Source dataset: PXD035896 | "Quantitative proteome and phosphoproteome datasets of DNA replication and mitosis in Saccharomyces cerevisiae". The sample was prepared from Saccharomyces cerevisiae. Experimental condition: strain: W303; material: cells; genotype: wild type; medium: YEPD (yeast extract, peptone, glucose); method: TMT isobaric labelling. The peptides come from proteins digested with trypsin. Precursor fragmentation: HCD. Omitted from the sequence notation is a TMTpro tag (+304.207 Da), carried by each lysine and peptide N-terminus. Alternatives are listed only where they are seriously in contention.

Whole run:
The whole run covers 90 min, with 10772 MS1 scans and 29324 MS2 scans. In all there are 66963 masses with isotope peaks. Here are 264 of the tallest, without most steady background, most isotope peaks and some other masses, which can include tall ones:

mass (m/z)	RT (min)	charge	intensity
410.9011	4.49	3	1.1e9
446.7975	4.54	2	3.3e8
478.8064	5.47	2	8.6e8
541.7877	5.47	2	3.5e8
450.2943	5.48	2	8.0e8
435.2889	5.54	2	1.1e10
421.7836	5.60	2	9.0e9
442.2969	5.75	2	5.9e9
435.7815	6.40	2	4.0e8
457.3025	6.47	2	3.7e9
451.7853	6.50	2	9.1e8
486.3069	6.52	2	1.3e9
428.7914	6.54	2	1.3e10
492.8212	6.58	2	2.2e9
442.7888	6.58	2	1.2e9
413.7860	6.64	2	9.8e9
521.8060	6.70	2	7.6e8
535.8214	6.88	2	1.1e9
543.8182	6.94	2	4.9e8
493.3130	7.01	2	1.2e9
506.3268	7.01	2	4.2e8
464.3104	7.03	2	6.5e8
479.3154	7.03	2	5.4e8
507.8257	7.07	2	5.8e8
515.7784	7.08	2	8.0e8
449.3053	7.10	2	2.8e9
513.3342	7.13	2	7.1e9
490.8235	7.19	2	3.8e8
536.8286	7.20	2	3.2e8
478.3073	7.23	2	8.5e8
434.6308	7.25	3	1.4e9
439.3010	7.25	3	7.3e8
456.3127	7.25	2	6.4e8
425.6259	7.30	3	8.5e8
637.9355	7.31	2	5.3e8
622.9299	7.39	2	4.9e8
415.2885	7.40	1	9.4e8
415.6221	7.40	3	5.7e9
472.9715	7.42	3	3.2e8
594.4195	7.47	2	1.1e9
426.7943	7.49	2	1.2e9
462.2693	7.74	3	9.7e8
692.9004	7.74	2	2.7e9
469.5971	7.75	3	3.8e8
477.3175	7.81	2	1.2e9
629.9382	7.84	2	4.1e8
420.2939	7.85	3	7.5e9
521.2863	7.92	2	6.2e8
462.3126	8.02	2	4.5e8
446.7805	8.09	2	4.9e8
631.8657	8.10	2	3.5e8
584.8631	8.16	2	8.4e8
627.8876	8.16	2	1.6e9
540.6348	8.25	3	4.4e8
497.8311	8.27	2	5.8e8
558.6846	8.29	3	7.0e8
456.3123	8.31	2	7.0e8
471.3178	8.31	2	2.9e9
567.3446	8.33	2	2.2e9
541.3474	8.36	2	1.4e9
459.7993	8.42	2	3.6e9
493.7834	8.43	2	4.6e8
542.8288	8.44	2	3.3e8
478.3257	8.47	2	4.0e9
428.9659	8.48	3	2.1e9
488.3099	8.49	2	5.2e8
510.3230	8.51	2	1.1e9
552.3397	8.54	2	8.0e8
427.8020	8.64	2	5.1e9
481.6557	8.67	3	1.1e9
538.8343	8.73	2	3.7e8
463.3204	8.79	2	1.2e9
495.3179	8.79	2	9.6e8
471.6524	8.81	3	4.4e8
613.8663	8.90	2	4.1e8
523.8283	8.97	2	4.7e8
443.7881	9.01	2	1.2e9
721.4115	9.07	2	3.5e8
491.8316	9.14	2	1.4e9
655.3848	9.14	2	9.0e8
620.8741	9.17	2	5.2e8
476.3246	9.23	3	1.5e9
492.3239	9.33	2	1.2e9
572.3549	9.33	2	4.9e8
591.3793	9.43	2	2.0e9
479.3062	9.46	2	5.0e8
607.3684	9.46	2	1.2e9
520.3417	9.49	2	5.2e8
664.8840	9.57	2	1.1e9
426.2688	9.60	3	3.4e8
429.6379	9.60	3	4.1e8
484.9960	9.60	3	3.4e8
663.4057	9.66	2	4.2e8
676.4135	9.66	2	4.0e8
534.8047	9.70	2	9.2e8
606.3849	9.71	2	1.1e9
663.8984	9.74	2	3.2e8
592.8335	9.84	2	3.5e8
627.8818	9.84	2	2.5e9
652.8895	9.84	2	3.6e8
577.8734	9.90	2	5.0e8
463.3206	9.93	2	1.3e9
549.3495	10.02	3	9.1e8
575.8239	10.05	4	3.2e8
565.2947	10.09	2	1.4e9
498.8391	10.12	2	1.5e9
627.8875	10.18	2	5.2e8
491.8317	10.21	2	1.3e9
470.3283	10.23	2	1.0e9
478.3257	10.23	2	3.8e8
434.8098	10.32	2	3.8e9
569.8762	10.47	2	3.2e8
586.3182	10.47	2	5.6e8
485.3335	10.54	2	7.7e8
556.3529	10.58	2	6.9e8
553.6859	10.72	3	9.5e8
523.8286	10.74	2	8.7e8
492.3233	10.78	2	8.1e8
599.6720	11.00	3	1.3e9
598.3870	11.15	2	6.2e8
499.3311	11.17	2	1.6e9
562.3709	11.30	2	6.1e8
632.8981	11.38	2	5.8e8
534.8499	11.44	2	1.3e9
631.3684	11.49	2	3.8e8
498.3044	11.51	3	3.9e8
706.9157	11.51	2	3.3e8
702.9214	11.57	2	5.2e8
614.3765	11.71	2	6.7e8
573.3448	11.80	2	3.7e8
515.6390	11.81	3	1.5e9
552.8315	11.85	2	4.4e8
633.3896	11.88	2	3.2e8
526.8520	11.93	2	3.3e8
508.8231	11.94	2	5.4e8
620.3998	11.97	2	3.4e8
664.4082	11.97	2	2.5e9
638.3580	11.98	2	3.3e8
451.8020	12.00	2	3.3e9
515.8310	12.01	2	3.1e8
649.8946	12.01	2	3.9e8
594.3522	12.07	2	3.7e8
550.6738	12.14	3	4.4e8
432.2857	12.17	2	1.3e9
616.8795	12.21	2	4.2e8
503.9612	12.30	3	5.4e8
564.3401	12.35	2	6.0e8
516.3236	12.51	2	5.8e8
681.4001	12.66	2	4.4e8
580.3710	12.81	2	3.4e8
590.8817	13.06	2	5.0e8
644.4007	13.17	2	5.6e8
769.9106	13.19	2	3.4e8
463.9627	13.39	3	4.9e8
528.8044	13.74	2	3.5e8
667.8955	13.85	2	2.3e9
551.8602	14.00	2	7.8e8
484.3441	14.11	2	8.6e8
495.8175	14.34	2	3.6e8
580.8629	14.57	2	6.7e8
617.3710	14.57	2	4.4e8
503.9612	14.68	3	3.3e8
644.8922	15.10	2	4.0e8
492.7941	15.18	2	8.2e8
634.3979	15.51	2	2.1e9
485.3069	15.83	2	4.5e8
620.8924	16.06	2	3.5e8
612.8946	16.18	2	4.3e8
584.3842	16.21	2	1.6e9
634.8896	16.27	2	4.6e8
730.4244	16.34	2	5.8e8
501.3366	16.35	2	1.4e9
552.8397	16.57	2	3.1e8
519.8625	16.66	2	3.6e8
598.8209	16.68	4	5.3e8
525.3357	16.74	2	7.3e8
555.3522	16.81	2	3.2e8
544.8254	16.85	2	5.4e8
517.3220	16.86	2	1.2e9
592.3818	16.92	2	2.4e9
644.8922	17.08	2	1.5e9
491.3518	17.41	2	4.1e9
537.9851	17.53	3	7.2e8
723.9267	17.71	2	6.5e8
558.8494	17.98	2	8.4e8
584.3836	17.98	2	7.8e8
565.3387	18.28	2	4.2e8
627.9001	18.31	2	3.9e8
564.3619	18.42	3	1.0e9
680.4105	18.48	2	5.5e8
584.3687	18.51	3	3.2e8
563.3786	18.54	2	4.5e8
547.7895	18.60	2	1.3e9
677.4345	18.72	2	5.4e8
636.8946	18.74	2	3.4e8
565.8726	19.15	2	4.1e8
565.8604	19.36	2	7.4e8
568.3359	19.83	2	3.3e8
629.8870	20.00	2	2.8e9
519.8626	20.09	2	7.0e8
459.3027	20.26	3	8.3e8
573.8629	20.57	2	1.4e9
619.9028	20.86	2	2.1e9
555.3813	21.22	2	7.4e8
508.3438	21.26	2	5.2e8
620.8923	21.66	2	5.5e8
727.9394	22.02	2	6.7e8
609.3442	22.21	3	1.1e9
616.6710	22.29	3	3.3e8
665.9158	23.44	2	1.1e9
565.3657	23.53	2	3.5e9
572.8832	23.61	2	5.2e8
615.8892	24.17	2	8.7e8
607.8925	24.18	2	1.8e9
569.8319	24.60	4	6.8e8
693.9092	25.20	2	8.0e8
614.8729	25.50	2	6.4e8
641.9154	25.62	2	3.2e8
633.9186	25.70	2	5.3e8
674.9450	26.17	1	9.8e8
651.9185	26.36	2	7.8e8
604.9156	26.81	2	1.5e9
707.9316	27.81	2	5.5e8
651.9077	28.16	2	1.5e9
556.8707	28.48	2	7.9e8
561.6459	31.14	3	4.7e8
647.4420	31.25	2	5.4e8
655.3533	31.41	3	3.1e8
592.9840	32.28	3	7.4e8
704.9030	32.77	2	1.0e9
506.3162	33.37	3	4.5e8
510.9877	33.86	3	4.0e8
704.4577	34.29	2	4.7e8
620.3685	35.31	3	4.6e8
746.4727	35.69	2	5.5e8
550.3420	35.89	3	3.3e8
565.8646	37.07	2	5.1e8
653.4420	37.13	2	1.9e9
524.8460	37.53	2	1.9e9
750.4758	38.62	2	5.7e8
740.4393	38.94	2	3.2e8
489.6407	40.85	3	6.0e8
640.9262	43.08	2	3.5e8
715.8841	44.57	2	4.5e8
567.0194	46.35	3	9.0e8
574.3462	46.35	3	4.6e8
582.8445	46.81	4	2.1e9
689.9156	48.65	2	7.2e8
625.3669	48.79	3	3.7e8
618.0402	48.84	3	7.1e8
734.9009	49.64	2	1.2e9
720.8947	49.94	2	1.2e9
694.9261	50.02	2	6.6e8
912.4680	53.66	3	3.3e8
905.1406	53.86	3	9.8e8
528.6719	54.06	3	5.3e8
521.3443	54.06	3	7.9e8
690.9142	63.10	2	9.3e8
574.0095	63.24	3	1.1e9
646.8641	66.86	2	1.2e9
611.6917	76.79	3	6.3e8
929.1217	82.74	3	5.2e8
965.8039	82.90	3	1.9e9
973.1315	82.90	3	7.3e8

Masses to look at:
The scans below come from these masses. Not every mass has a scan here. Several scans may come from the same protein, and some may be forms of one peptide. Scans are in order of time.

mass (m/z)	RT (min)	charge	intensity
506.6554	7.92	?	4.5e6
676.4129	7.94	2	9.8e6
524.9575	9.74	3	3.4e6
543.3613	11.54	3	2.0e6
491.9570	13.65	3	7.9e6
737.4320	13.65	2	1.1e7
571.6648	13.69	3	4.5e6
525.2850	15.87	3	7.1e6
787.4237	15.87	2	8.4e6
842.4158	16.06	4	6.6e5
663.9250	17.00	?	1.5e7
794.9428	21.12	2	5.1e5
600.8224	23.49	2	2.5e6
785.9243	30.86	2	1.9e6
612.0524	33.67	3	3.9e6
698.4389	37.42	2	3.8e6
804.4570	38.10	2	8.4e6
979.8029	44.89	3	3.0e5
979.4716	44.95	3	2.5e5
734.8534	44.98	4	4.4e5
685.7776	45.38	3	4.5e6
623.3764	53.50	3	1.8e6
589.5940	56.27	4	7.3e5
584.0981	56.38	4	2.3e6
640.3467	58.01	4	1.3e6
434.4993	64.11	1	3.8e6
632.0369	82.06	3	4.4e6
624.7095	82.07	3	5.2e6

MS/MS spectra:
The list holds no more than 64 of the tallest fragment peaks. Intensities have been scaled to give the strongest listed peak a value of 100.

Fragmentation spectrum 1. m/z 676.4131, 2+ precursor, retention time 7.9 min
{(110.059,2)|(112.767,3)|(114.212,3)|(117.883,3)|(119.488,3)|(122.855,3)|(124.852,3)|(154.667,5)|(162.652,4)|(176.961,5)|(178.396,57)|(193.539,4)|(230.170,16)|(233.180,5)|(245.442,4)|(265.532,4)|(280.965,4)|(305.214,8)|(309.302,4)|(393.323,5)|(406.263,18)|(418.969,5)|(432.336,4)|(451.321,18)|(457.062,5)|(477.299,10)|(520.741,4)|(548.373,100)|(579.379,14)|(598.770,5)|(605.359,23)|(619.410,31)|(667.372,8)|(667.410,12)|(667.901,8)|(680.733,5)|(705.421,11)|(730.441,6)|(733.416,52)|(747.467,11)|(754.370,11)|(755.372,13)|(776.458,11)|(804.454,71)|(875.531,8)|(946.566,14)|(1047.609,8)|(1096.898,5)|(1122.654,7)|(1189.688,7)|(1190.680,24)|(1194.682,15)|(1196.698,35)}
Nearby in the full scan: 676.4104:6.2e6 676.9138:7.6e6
Proposed sequence: TAQQAPK, very strong
Explained peaks:
305.21 whole tag
406.26 b1
451.32 y1
477.30 b2
548.37 y2
605.36 b3
619.41 y3
667.41 parent-18^2
667.90 parent-17^2
705.42 a4
730.44 y4-17
733.42 b4
747.47 y4
776.46 a5
804.45 b5
875.53 y5
946.57 y6

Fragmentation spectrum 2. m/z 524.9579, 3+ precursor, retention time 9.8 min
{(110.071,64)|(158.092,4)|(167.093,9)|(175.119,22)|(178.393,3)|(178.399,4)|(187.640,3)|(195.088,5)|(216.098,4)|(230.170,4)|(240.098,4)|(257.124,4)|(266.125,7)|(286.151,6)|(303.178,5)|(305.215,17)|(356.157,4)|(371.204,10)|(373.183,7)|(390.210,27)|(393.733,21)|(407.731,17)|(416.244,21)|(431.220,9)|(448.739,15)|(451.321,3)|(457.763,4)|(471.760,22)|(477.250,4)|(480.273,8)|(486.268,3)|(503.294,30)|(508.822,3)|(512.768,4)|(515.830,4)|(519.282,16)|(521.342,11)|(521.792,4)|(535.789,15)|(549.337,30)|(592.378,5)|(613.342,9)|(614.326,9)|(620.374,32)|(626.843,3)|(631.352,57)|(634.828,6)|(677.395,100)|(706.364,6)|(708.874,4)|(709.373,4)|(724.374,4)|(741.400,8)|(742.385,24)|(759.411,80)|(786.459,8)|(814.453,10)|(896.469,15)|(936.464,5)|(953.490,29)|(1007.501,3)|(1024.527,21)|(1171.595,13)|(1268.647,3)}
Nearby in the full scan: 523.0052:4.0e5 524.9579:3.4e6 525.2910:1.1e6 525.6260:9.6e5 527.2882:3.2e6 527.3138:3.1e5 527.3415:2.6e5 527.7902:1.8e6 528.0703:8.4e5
Proposed sequence: PFAGHQQISQR, very strong
Explained peaks:
110.07 H immonium
158.09 y1-17
167.09 internal GH-28
175.12 y1
195.09 internal GH
216.10 internal SQ
257.12 internal QQ
266.13 internal HQ
286.15 y2-17
303.18 y2
305.22 whole tag
371.20 y6-18^2
373.18 y3-17
390.21 y3
407.73 b5^2
448.74 y7^2
471.76 b6^2
477.25 y8^2
486.27 y4-17
503.29 y4
512.77 y9^2
519.28 parent-17^3
521.34 a2
535.79 b7^2
549.34 b2
592.38 a3
613.34 y5-18
614.33 y5-17
620.37 b3
626.84 b9-18^2
631.35 y5
677.40 b4
741.40 y6-18
742.39 y6-17
759.41 y6
786.46 a5
814.45 b5
896.47 y7
936.46 y8-17
953.49 y8
1007.50 y9-17
1024.53 y9
1171.60 y10

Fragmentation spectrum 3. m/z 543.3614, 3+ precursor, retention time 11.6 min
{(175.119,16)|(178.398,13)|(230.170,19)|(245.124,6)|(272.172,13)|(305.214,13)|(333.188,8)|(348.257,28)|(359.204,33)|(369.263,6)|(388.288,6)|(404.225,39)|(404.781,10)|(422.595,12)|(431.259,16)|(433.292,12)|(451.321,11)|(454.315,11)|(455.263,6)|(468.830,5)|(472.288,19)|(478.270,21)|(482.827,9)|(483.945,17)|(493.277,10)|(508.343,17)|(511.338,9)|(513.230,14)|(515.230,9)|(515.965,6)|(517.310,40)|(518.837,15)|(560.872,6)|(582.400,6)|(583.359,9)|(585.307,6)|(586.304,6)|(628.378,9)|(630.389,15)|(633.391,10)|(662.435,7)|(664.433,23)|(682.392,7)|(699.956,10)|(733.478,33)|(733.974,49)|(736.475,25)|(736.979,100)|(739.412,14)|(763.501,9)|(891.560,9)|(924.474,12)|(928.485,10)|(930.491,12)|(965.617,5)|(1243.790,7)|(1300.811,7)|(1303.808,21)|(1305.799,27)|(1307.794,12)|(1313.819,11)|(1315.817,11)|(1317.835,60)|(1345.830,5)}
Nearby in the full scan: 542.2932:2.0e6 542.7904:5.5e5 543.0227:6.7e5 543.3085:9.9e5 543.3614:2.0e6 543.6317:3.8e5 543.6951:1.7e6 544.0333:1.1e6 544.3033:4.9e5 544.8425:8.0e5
Proposed sequence: KQVGVGK, strong
Explained peaks:
305.21 whole tag
369.26 b1^2
433.29 b2^2
451.32 y1
482.83 b3^2
508.34 y2
511.34 b4^2
560.87 b5^2
664.43 y4
763.50 y5
891.56 y6

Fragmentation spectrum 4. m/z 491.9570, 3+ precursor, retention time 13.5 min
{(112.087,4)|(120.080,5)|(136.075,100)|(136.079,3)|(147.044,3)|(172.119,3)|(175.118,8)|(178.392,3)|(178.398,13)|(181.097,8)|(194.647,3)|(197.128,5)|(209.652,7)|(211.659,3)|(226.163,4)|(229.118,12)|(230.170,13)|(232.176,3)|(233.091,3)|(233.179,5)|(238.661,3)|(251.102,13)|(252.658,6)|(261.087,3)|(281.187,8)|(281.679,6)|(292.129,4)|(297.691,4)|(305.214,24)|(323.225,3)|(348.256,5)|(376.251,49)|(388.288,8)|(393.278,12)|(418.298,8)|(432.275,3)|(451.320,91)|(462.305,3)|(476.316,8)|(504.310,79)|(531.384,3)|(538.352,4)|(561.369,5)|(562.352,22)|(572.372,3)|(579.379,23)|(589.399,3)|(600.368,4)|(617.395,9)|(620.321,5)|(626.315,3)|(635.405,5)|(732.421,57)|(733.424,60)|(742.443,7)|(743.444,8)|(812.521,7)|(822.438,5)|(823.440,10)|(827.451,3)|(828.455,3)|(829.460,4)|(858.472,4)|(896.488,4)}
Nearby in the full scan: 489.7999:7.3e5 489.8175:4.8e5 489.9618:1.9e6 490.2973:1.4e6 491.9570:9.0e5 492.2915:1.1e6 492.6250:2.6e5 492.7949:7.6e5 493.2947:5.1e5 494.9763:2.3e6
Proposed sequence: AQLDYQK, very strong
Explained peaks:
136.08 Y immonium
226.16 y1^2
229.12 internal LD
281.68 y2-17^2
292.13 internal YQ
305.21 whole tag
348.26 a1
376.25 b1
451.32 y1
476.32 a2
504.31 b2
561.37 y2-18
562.35 y2-17
579.38 y2
589.40 a3
600.37 b3-17
617.40 b3
732.42 b4
742.44 y3

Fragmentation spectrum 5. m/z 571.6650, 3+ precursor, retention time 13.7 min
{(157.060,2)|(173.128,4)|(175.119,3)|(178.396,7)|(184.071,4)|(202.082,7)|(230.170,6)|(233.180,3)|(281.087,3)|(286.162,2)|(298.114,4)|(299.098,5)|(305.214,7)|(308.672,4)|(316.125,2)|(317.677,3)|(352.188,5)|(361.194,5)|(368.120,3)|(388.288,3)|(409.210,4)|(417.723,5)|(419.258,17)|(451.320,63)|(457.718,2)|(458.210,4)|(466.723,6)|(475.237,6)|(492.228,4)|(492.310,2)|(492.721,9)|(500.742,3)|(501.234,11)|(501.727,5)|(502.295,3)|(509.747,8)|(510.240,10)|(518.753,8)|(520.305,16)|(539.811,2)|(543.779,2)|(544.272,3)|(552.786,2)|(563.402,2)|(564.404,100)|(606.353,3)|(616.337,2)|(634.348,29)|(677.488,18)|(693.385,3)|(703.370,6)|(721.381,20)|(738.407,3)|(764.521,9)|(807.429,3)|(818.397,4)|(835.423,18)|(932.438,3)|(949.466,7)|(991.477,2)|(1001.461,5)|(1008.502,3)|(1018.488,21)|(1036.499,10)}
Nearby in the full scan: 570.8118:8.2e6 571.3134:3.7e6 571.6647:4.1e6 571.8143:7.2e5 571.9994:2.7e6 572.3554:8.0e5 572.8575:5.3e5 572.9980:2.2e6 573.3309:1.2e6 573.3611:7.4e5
Proposed sequence: NTNSNNSILK, very strong
Explained peaks:
184.07 internal NS-18
202.08 internal NS
298.11 internal NSN-18
305.21 whole tag
316.13 internal NSN
419.26 b1
451.32 y1
492.31 a2
502.30 b2-18
520.31 b2
564.40 y2
606.35 a3
616.34 b3-18
634.35 b3
677.49 y3
693.39 a4
703.37 b4-18
721.38 b4
764.52 y4
807.43 a5
818.40 b5-17
835.42 b5
932.44 b6-17
949.47 b6
1008.50 a7
1018.49 b7-18
1036.50 b7

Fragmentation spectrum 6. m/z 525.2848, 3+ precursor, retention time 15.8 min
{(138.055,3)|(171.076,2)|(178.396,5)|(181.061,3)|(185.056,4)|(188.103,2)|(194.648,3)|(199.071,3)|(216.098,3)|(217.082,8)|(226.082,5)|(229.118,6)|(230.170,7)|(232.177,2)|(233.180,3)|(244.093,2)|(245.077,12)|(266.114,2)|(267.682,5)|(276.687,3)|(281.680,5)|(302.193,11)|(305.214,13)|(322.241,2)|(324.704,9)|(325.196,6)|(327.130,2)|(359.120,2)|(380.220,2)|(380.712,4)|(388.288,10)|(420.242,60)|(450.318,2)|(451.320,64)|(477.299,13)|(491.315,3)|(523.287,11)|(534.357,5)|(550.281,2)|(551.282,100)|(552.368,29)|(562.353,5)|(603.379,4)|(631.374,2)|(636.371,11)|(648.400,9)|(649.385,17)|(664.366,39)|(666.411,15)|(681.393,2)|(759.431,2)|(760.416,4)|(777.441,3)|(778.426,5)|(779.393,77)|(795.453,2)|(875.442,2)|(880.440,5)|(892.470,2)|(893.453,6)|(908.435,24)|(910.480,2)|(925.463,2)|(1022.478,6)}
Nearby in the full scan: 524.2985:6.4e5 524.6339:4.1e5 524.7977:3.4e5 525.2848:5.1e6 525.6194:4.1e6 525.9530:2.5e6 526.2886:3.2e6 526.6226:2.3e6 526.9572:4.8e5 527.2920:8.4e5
Proposed sequence: DMLDENTK, very strong
Explained peaks:
188.10 internal NT-28
216.10 internal NT
217.08 internal DE-28
226.08 internal EN-18
229.12 internal LD
244.09 internal EN
245.08 internal DE
267.68 y2-18^2
276.69 y2^2
305.21 whole tag
324.70 y3-18^2
325.20 y3-17^2
359.12 internal DEN
420.24 b1
451.32 y1
523.29 a2
534.36 y2-18
551.28 b2
552.37 y2
636.37 a3
648.40 y3-18
649.39 y3-17
664.37 b3
666.41 y3
777.44 y4-18
778.43 y4-17
779.39 b4
795.45 y4
880.44 a5
892.47 y5-18
893.45 y5-17
908.44 b5
910.48 y5
1022.48 b6

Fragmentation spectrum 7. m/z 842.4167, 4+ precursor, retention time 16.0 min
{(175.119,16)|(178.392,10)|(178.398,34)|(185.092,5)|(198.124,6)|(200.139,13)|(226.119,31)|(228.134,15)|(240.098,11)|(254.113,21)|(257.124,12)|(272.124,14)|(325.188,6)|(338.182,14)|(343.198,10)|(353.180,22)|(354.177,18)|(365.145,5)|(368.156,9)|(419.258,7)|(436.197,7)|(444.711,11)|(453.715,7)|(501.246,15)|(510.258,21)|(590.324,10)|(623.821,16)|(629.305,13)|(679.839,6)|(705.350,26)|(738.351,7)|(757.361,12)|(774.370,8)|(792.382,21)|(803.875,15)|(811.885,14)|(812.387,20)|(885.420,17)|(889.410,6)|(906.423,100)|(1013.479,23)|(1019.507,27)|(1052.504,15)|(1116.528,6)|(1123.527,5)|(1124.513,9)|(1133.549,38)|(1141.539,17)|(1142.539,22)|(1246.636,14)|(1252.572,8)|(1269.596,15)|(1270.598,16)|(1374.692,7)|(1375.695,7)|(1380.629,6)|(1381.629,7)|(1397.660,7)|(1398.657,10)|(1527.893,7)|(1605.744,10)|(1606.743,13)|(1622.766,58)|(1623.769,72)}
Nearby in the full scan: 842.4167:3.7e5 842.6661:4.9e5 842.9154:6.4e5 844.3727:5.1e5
Proposed sequence: NGNDSNINIQPSSVPQQQQQQQQYYR, very strong
Explained peaks:
175.12 y1
185.09 internal PS
198.12 internal QP-28
200.14 internal NI-28
226.12 internal QP
228.13 internal NI
254.11 internal PSS-18
257.12 internal QQ
272.12 internal PSS
325.19 internal VPQ
338.18 y2
354.18 internal PQQ
419.26 b1
501.25 y3
590.32 b3
629.31 y4
705.35 b4
738.35 internal PQQQQQ
757.36 y5
774.37 b5-18
792.38 b5
811.89 y12^2
812.39 y12^2 13C
885.42 y6
906.42 b6
1013.48 y7
1019.51 b7
1052.50 y17-17^2
1116.53 b8-17
1124.51 y8-17
1133.55 b8
1141.54 y8
1142.54 y8 13C
1246.64 b9
1252.57 y9-17
1269.60 y9
1270.60 y9 13C
1374.69 b10
1375.70 b10 13C
1380.63 y10-17
1381.63 y10-17 13C
1397.66 y10
1398.66 y10 13C
1605.74 y12-17
1606.74 y12-17 13C
1622.77 y12
1623.77 y12 13C

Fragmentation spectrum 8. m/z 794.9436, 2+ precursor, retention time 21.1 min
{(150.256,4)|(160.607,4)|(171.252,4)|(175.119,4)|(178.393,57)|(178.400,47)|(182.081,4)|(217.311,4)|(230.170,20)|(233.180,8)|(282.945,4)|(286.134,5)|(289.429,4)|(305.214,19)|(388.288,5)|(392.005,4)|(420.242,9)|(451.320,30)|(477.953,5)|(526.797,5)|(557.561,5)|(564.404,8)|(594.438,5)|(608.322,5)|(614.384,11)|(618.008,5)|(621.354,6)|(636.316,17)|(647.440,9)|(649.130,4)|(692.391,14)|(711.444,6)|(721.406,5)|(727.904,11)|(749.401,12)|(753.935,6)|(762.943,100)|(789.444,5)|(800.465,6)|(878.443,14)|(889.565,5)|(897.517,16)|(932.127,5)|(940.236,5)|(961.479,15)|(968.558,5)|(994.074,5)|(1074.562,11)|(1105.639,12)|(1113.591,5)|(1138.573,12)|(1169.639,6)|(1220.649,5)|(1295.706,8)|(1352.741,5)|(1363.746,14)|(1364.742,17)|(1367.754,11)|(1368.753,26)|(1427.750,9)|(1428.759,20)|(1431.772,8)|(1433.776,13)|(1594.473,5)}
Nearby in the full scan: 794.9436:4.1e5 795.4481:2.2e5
Proposed sequence: DSEIEM(ox)LK, very strong
Explained peaks:
305.21 whole tag
420.24 b1
451.32 y1
564.40 y2
608.32 a3
636.32 b3
647.44 y3-64
711.44 y3
721.41 a4
749.40 b4
762.94 parent-64^2
878.44 b5
889.57 y5-64
961.48 b6-64
1074.56 b7-64
1105.64 y7-64
1138.57 b7
1169.64 y7

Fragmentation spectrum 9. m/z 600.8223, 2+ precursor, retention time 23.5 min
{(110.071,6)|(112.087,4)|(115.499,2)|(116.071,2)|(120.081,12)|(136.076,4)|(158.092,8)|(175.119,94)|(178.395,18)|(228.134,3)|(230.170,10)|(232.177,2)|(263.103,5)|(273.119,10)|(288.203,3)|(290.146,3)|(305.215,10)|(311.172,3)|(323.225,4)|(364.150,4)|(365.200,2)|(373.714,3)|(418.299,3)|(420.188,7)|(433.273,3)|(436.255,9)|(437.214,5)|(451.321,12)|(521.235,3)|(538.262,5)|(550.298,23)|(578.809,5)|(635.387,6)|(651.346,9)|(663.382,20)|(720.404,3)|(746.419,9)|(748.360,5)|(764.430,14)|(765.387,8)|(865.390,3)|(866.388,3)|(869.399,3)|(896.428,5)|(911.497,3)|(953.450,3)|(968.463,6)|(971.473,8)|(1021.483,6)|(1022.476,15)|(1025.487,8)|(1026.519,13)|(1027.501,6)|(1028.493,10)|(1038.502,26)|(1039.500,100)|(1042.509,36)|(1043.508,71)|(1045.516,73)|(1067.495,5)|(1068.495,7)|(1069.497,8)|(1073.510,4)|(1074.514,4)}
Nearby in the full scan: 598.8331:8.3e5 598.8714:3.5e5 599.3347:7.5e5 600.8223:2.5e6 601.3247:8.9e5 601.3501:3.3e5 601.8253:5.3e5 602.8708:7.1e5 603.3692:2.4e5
Proposed sequence: MNLTFDR, very strong
Explained peaks:
112.09 R-17 immonium
120.08 F immonium
158.09 y1-17
175.12 y1
273.12 y2-17
290.15 y2
305.22 whole tag
364.15 internal TFD
420.19 y3-17
436.26 b1
437.21 y3
521.24 y4-17
538.26 y4
550.30 b2
635.39 a3
651.35 y5
663.38 b3
746.42 b4-18
748.36 y6-17
764.43 b4
765.39 y6
911.50 b5
1026.52 b6

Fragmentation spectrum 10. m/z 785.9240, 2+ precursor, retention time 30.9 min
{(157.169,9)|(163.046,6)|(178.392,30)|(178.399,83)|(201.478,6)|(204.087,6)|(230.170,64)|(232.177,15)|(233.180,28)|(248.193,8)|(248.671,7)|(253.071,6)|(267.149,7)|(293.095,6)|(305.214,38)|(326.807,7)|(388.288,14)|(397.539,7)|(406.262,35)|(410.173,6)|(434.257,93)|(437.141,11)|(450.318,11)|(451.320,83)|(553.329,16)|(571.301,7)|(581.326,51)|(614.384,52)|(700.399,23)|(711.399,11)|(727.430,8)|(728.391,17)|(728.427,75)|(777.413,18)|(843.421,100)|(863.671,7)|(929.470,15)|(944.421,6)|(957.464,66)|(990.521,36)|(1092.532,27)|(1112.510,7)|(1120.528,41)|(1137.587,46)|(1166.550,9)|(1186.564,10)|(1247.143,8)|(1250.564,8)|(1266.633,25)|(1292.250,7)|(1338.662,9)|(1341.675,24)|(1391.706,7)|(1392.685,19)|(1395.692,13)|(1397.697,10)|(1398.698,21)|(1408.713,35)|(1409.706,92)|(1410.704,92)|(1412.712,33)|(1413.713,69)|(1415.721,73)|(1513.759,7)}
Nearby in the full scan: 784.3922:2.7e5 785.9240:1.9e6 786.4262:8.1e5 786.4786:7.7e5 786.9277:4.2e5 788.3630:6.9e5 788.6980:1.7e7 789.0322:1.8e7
Proposed sequence: EFFDNYK, very strong
Explained peaks:
305.21 whole tag
406.26 a1
410.17 internal FFD
434.26 b1
451.32 y1
553.33 a2
581.33 b2
614.38 y2
700.40 a3
711.40 y3-17
728.39 b3
728.43 y3
777.41 parent-17^2
843.42 b4
929.47 a5
957.46 b5
990.52 y5
1092.53 a6
1120.53 b6
1137.59 y6

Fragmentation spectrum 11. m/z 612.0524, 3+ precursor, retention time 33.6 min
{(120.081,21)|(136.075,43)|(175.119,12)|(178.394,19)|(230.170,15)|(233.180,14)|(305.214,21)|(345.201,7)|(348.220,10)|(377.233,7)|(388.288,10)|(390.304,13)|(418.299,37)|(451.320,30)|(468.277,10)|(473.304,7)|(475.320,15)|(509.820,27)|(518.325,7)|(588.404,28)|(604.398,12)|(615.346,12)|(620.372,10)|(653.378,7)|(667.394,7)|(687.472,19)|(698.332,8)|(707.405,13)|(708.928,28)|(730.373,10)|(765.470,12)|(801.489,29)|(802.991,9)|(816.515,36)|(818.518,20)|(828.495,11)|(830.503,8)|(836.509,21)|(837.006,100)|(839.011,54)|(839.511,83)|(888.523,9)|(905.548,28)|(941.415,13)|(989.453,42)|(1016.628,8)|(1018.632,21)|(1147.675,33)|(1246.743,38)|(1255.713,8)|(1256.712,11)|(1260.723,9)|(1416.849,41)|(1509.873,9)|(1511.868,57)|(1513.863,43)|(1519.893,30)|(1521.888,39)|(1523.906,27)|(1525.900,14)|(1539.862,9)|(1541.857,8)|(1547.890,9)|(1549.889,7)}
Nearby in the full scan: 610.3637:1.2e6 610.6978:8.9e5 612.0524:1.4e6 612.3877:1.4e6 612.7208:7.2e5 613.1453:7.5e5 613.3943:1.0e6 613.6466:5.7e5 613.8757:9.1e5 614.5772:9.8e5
Proposed sequence: IGIVEISPKGGR, very strong
Explained peaks:
175.12 y1
305.21 whole tag
390.30 a1
418.30 b1
475.32 b2
509.82 y7^2
588.40 b3
687.47 b4
708.93 y11^2
801.49 y5-17
816.52 b5
818.52 y5
888.52 y6-17
905.55 y6
1016.63 b7
1018.63 y7
1147.68 y8
1246.74 y9
1416.85 y11

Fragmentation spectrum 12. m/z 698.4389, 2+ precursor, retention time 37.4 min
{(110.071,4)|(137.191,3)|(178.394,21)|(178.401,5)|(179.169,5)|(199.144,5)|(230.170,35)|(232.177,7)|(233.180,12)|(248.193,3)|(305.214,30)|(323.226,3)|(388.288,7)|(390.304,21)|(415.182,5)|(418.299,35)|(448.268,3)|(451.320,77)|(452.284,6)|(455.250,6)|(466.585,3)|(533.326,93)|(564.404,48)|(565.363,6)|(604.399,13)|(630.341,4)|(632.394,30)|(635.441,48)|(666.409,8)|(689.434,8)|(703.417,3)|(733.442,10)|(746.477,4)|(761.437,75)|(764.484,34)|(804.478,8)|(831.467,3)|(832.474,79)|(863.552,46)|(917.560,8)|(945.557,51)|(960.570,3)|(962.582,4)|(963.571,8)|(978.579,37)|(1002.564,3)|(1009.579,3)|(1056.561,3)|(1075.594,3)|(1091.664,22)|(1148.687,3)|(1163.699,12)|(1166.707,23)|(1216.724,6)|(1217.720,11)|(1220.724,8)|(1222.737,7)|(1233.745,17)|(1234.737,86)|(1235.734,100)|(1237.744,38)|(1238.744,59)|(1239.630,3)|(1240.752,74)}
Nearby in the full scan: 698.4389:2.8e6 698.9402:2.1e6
Proposed sequence: LDVEALK, very strong
Explained peaks:
305.21 whole tag
390.30 a1
415.18 internal DVEA
418.30 b1
451.32 y1
533.33 b2
564.40 y2
604.40 a3
632.39 b3
635.44 y3
689.43 parent-18^2
733.44 a4
746.48 y4-18
761.44 b4
764.48 y4
804.48 a5
832.47 b5
863.55 y5
917.56 a6
945.56 b6
960.57 y6-18
978.58 y6

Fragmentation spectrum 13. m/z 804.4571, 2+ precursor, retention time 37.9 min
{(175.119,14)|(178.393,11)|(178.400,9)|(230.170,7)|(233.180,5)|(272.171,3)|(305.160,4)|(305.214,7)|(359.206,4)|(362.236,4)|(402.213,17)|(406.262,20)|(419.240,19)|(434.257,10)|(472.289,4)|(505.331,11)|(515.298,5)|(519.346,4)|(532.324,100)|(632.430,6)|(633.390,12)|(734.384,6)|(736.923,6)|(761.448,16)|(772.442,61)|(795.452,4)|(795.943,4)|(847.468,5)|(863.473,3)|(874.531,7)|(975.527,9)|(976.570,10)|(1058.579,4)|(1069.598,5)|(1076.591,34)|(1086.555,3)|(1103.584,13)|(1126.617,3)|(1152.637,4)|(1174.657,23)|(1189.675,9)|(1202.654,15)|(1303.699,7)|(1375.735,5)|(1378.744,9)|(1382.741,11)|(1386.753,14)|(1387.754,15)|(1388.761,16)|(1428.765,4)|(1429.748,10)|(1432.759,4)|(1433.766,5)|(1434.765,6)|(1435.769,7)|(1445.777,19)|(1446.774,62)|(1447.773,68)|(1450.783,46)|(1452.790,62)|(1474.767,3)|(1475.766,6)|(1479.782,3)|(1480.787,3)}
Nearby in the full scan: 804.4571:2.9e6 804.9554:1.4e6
Proposed sequence: TVQQISDLPFR, very strong
Explained peaks:
175.12 y1
305.16 y2-17
305.21 whole tag
402.21 y3-17
406.26 b1
419.24 y3
505.33 b2
515.30 y4-17
532.32 y4
633.39 b3
734.38 y6
761.45 b4
795.45 parent-18^2
795.94 parent-17^2
847.47 y7
874.53 b5
975.53 y8
1058.58 b7-18
1076.59 b7
1086.56 y9-17
1103.58 y9
1189.68 b8
1202.65 y10

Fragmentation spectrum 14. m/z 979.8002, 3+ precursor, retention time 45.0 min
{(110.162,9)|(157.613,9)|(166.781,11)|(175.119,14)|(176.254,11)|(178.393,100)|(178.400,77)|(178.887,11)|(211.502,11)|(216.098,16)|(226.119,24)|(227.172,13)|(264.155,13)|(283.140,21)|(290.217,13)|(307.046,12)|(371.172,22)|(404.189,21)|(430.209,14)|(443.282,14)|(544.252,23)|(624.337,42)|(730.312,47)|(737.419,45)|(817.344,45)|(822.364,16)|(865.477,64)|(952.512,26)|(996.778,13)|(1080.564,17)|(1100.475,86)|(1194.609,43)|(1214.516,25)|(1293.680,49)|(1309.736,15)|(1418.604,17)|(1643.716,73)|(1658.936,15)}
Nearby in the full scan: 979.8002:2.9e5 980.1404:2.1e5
Proposed sequence: TMSLQSQNVPQGFNPWSPNDNDR as its M+1 isotope, very strong
Explained peaks:
175.12 y1
216.10 internal QS
226.12 internal PQ
283.14 internal PQG
371.17 internal PWS
404.19 y3
430.21 internal PQGF
544.25 internal PQGFN
624.34 b3
730.31 y6
737.42 b4
817.34 y7
822.36 y14^2
865.48 b5
952.51 b6
1080.56 b7
1100.48 y9
1194.61 b8
1214.52 y10
1293.68 b9
1418.60 y12
1643.72 y14

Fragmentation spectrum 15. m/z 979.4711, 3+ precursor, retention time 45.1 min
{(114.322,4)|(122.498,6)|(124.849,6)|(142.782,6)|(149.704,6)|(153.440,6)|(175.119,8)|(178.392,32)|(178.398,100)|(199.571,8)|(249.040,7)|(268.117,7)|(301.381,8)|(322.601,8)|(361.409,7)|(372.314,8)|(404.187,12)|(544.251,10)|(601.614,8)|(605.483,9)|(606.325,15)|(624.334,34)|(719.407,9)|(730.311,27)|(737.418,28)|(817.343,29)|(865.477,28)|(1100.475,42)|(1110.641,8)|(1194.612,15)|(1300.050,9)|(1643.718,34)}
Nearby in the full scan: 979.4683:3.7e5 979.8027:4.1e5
Proposed sequence: TMSLQSQNVPQGFNPWSPNDNDR, strong
Explained peaks:
175.12 y1
404.19 y3
544.25 internal PQGFN
606.33 b3-18
624.33 b3
719.41 b4-18
730.31 y6
737.42 b4
817.34 y7
865.48 b5
1100.48 y9
1194.61 b8
1643.72 y14

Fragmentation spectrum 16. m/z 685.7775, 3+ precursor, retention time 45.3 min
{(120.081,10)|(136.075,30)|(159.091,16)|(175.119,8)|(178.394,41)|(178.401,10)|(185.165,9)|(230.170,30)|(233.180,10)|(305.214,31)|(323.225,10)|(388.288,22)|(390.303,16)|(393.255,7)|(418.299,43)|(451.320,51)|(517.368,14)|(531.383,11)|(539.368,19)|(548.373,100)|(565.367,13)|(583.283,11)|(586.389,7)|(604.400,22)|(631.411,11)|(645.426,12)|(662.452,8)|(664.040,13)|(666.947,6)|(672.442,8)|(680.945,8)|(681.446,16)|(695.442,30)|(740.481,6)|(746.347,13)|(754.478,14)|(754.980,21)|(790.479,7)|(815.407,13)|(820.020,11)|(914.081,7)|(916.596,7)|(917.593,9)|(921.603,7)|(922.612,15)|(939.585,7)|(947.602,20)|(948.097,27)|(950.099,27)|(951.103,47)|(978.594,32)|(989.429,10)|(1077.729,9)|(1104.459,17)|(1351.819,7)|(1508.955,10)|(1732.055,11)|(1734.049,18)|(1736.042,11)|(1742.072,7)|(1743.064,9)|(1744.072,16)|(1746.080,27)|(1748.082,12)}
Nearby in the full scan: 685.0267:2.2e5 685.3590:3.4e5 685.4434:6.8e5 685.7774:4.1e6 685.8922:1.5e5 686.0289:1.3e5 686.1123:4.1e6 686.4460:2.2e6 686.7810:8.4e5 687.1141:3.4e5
Proposed sequence: LLNKPSVFPK, very strong
Explained peaks:
120.08 F immonium
305.21 whole tag
390.30 a1
418.30 b1
451.32 y1
531.38 b2
539.37 b4^2
548.37 y2
631.41 b6^2
645.43 b3
680.95 b7^2
695.44 y3
754.48 b8^2
754.98 b8^2 13C
978.59 y6
1077.73 b4

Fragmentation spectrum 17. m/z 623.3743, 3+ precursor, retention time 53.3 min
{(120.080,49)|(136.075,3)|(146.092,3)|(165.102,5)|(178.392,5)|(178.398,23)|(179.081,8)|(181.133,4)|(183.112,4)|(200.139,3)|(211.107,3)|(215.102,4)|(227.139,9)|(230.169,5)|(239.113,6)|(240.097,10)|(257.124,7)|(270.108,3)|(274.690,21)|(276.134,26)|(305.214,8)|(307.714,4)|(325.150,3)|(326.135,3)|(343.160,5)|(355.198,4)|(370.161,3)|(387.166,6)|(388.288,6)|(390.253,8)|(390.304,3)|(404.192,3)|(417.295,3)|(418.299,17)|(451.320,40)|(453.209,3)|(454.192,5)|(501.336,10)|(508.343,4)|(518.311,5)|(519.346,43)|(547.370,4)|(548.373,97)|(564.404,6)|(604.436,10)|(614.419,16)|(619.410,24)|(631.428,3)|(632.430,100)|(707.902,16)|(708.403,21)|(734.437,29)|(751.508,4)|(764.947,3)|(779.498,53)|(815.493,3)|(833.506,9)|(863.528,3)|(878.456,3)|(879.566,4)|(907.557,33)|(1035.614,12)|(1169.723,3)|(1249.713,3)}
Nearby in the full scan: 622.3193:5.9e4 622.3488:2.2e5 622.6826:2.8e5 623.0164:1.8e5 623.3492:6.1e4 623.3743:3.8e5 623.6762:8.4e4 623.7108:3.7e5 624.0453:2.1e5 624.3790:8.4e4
Proposed sequence: LTIFQQVDAPK, very strong
Explained peaks:
120.08 F immonium
215.10 internal VD
257.12 internal QQ
274.69 y2^2
276.13 internal FQ
305.21 whole tag
343.16 internal QVD
390.30 a1
404.19 internal FQQ
418.30 b1
451.32 y1
501.34 b2-18
519.35 b2
548.37 y2
604.44 a3
614.42 b3-18
619.41 y3
632.43 b3
734.44 y4
751.51 a4
779.50 b4
815.49 y5-18
833.51 y5
879.57 a5
907.56 b5
1035.61 b6
1249.71 b8

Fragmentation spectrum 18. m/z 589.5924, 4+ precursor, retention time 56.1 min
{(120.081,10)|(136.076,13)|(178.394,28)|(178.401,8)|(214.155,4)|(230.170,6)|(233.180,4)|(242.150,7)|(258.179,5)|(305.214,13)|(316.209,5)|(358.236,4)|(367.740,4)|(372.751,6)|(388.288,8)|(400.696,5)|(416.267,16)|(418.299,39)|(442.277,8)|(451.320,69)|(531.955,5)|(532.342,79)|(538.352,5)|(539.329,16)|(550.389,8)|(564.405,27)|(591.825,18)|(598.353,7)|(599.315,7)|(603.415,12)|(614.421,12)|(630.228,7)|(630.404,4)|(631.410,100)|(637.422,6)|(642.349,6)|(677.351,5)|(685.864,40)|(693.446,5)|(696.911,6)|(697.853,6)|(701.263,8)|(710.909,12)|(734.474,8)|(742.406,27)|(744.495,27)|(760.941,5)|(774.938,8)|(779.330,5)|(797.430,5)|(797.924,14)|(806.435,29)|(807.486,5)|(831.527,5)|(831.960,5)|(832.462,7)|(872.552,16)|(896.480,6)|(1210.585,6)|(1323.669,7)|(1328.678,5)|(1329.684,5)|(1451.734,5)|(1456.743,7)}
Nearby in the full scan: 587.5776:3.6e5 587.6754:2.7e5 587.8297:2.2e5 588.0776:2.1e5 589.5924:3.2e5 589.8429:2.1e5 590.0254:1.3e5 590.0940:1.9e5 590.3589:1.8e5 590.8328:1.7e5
Proposed sequence: unassigned

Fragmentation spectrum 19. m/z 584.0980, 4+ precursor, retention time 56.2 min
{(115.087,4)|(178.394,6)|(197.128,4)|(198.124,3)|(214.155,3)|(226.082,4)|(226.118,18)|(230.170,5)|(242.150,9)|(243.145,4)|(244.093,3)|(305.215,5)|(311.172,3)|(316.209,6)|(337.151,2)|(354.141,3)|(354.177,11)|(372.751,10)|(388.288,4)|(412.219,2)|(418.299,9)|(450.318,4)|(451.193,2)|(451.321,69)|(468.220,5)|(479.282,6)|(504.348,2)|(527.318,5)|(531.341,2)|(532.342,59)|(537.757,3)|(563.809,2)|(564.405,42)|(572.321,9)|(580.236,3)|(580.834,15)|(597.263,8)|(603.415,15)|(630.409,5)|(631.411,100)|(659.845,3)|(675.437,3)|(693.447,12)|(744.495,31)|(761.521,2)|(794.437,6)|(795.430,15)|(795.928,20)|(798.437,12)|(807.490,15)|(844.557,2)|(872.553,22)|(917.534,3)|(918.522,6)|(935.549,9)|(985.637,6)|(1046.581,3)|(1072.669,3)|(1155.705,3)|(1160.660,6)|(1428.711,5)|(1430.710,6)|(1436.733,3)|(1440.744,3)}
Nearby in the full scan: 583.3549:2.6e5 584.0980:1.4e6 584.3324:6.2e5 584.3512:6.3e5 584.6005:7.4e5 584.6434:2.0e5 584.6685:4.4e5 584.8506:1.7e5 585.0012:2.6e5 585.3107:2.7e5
Proposed sequence: LNVLQLSTPQQNELK, very strong
Explained peaks:
198.12 internal PQ-28
214.16 internal LQ-28
226.08 internal NE-18
226.12 internal PQ
242.15 internal LQ
244.09 internal NE
305.22 whole tag
354.18 internal PQQ
418.30 b1
451.32 y1
468.22 internal PQQN
504.35 a2
532.34 b2
564.41 y2
572.32 y7-17^2
580.83 y7^2
597.26 internal PQQNE
603.42 a3
631.41 b3
675.44 y3-18
693.45 y3
744.50 b4
807.49 y4
844.56 a5
872.55 b5
917.53 y5-18
918.52 y5-17
935.55 y5
985.64 b6
1046.58 y6-17
1072.67 b7
1155.71 b8-18
1160.66 y7

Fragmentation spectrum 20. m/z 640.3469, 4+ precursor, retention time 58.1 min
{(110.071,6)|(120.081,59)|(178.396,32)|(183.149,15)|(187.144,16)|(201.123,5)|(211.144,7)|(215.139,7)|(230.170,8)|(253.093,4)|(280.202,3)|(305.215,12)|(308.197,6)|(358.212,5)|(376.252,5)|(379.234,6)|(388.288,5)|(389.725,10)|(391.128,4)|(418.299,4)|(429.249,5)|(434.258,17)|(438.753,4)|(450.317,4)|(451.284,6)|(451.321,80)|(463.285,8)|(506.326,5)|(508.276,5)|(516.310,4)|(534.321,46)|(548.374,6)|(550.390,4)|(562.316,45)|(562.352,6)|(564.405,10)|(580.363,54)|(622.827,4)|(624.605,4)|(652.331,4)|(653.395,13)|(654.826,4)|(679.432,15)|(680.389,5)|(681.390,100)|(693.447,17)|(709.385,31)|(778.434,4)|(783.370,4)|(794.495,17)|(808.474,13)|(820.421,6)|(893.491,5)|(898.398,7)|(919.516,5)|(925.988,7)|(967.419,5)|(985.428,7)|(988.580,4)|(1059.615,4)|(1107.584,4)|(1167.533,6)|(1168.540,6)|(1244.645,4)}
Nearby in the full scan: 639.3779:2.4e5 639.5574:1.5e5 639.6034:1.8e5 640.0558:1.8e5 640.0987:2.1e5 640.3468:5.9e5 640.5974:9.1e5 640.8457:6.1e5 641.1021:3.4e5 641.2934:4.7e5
Proposed sequence: ASAFPPIAEGSMDSVTIEK, very strong
Explained peaks:
120.08 F immonium
183.15 internal PI-28
187.14 internal TI-28
201.12 internal VT
211.14 internal PI
215.14 internal TI
305.22 whole tag
308.20 internal PPI
376.25 b1
379.23 internal PPIA
391.13 internal GSMD
451.32 y1
463.29 b2
506.33 a3
508.28 internal PPIAE
516.31 b3-18
534.32 b3
562.35 y2-18
580.36 y2
653.40 a4
681.39 b4
693.45 y3
794.50 y4
988.58 b7
1059.62 b8

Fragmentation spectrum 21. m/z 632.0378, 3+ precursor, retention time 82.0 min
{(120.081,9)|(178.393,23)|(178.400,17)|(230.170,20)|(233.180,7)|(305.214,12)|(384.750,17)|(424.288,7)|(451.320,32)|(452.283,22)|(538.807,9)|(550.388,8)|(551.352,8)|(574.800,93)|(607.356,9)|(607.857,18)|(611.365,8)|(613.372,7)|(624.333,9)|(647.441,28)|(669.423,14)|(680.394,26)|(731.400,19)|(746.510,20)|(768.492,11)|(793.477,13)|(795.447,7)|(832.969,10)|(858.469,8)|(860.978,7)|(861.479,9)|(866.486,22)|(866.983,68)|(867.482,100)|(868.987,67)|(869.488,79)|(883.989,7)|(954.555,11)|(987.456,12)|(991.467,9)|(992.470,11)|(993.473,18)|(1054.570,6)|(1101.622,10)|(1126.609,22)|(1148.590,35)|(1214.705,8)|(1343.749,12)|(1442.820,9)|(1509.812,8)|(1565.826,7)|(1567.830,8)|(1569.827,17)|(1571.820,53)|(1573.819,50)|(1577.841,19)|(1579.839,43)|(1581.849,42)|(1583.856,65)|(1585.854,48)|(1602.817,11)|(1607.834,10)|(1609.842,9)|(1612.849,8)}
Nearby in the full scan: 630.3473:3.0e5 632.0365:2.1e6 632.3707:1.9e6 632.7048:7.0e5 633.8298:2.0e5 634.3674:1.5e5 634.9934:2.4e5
Proposed sequence: FVELFADVPVK with a sodium ion in place of a proton (+21.982 Da); the site is not settled, strong
Explained peaks:
120.08 F immonium
305.21 whole tag
424.29 a1
451.32 y1
452.28 b1
550.39 y2
551.35 b2
607.86 y8^2
647.44 y3
680.39 b3
746.51 y4
793.48 b4
866.49 y5-17
954.56 y6
1101.62 y7
1148.59 b7
1214.71 y8
1343.75 y9
1442.82 y10

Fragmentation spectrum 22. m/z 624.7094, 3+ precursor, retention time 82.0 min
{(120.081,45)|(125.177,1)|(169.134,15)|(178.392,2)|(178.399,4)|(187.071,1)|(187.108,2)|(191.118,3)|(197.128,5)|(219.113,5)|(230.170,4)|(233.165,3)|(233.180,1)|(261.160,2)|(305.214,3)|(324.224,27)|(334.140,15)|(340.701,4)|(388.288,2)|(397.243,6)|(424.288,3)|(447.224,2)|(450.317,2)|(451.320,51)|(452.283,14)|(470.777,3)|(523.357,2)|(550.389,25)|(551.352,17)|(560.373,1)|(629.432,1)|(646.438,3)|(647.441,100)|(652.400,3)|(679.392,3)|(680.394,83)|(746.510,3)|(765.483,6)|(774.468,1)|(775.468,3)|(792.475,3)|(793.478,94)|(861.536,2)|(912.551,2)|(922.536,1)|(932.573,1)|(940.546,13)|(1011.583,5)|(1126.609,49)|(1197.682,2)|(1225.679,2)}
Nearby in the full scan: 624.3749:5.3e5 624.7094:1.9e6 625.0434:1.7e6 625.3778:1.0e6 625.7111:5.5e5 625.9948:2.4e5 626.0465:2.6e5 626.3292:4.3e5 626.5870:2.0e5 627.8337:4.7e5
Against scan 21, the neutral mass is about 21.99 Da lighter. The peaks in common include scan 21's b1, b2, b3, b4, y1, y2, y3 and y4. Moved by the same mass: scan 21's b7 to 1126.61, y6 to 932.57.
Proposed sequence: FVELFADVPVK, very strong
Explained peaks:
120.08 F immonium
169.13 internal VP-28
187.07 internal AD
191.12 internal FA-28
197.13 internal VP
219.11 internal FA
233.17 internal LF-28
261.16 internal LF
305.21 whole tag
324.22 y3^2
334.14 internal FAD
424.29 a1
447.22 internal LFAD
451.32 y1
452.28 b1
523.36 a2
550.39 y2
551.35 b2
629.43 y3-18
647.44 y3
652.40 a3
680.39 b3
746.51 y4
765.48 a4
775.47 b4-18
793.48 b4
861.54 y5
912.55 a5
922.54 b5-18
932.57 y6
940.55 b5
1011.58 b6
1126.61 b7
1197.68 a8
1225.68 b8

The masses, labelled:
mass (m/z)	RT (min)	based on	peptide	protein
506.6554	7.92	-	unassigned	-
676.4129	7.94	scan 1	TAQQAPK	RPL6B
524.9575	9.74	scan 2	PFAGHQQISQR	YMR124W
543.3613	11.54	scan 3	KQVGVGK	RPS19A (or a close relative)
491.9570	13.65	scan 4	AQLDYQK	SAM1
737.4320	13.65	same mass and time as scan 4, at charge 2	AQLDYQK	SAM1
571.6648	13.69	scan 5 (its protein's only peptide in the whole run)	NTNSNNSILK	SBH1 (rests on one peptide)
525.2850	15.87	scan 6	DMLDENTK	SAM1 (or a close relative)
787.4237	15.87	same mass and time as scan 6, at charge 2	DMLDENTK	SAM1 (or a close relative)
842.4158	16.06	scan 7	NGNDSNINIQPSSVPQQQQQQQQYYR	YMR124W
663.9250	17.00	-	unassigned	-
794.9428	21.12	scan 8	DSEIEM(ox)LK	YMR124W
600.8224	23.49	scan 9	MNLTFDR	ARO9
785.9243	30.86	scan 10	EFFDNYK	ARO9
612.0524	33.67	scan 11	IGIVEISPKGGR	RPS19A (or a close relative)
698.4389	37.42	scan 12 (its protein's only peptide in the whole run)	LDVEALK	CDC10 (rests on one peptide)
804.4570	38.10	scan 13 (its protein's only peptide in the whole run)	TVQQISDLPFR	TIM22 (rests on one peptide)
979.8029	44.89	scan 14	TMSLQSQNVPQGFNPWSPNDNDR as its M+1 isotope	YMR124W
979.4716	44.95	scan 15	TMSLQSQNVPQGFNPWSPNDNDR	YMR124W
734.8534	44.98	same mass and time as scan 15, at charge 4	TMSLQSQNVPQGFNPWSPNDNDR	YMR124W
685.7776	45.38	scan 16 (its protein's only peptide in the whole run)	LLNKPSVFPK	MRPL31 (rests on one peptide)
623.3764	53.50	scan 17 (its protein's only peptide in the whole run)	LTIFQQVDAPK	CYM1 (rests on one peptide)
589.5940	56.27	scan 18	unassigned	-
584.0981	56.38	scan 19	LNVLQLSTPQQNELK	YMR124W
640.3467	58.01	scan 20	ASAFPPIAEGSMDSVTIEK	AIM45
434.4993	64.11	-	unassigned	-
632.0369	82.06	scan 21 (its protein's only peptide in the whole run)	FVELFADVPVK, carrying a sodium ion in place of a proton (+21.982 Da) at an undetermined site	MRPL24 (rests on one peptide)
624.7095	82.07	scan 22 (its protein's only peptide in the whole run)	FVELFADVPVK	MRPL24 (rests on one peptide)

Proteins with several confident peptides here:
- Scans 2, 7, 8, 14, 15 and 19: 5 peptides of Uncharacterized protein YMR124W (YMR124W, P39523). These scans cover residues 44-69, 362-372, 391-413, 486-500 and 932-939 of its 943 residues.
- Scans 3 and 11: 2 peptides of Small ribosomal subunit protein eS19A (RPS19A, P07280). These scans cover residues 69-75 and 111-122 of its 144 residues. Each could also come from a close relative.
- Scans 4 and 6: 2 peptides of S-adenosylmethionine synthase 1 (SAM1, P10659). These scans cover residues 62-68 and 221-228 of its 382 residues. 1 of the peptides could also come from a close relative.
- Scans 9 and 10: 2 peptides of Aromatic amino acid aminotransferase 2 (ARO9, P38840). These scans cover residues 187-193 and 506-512 of its 513 residues.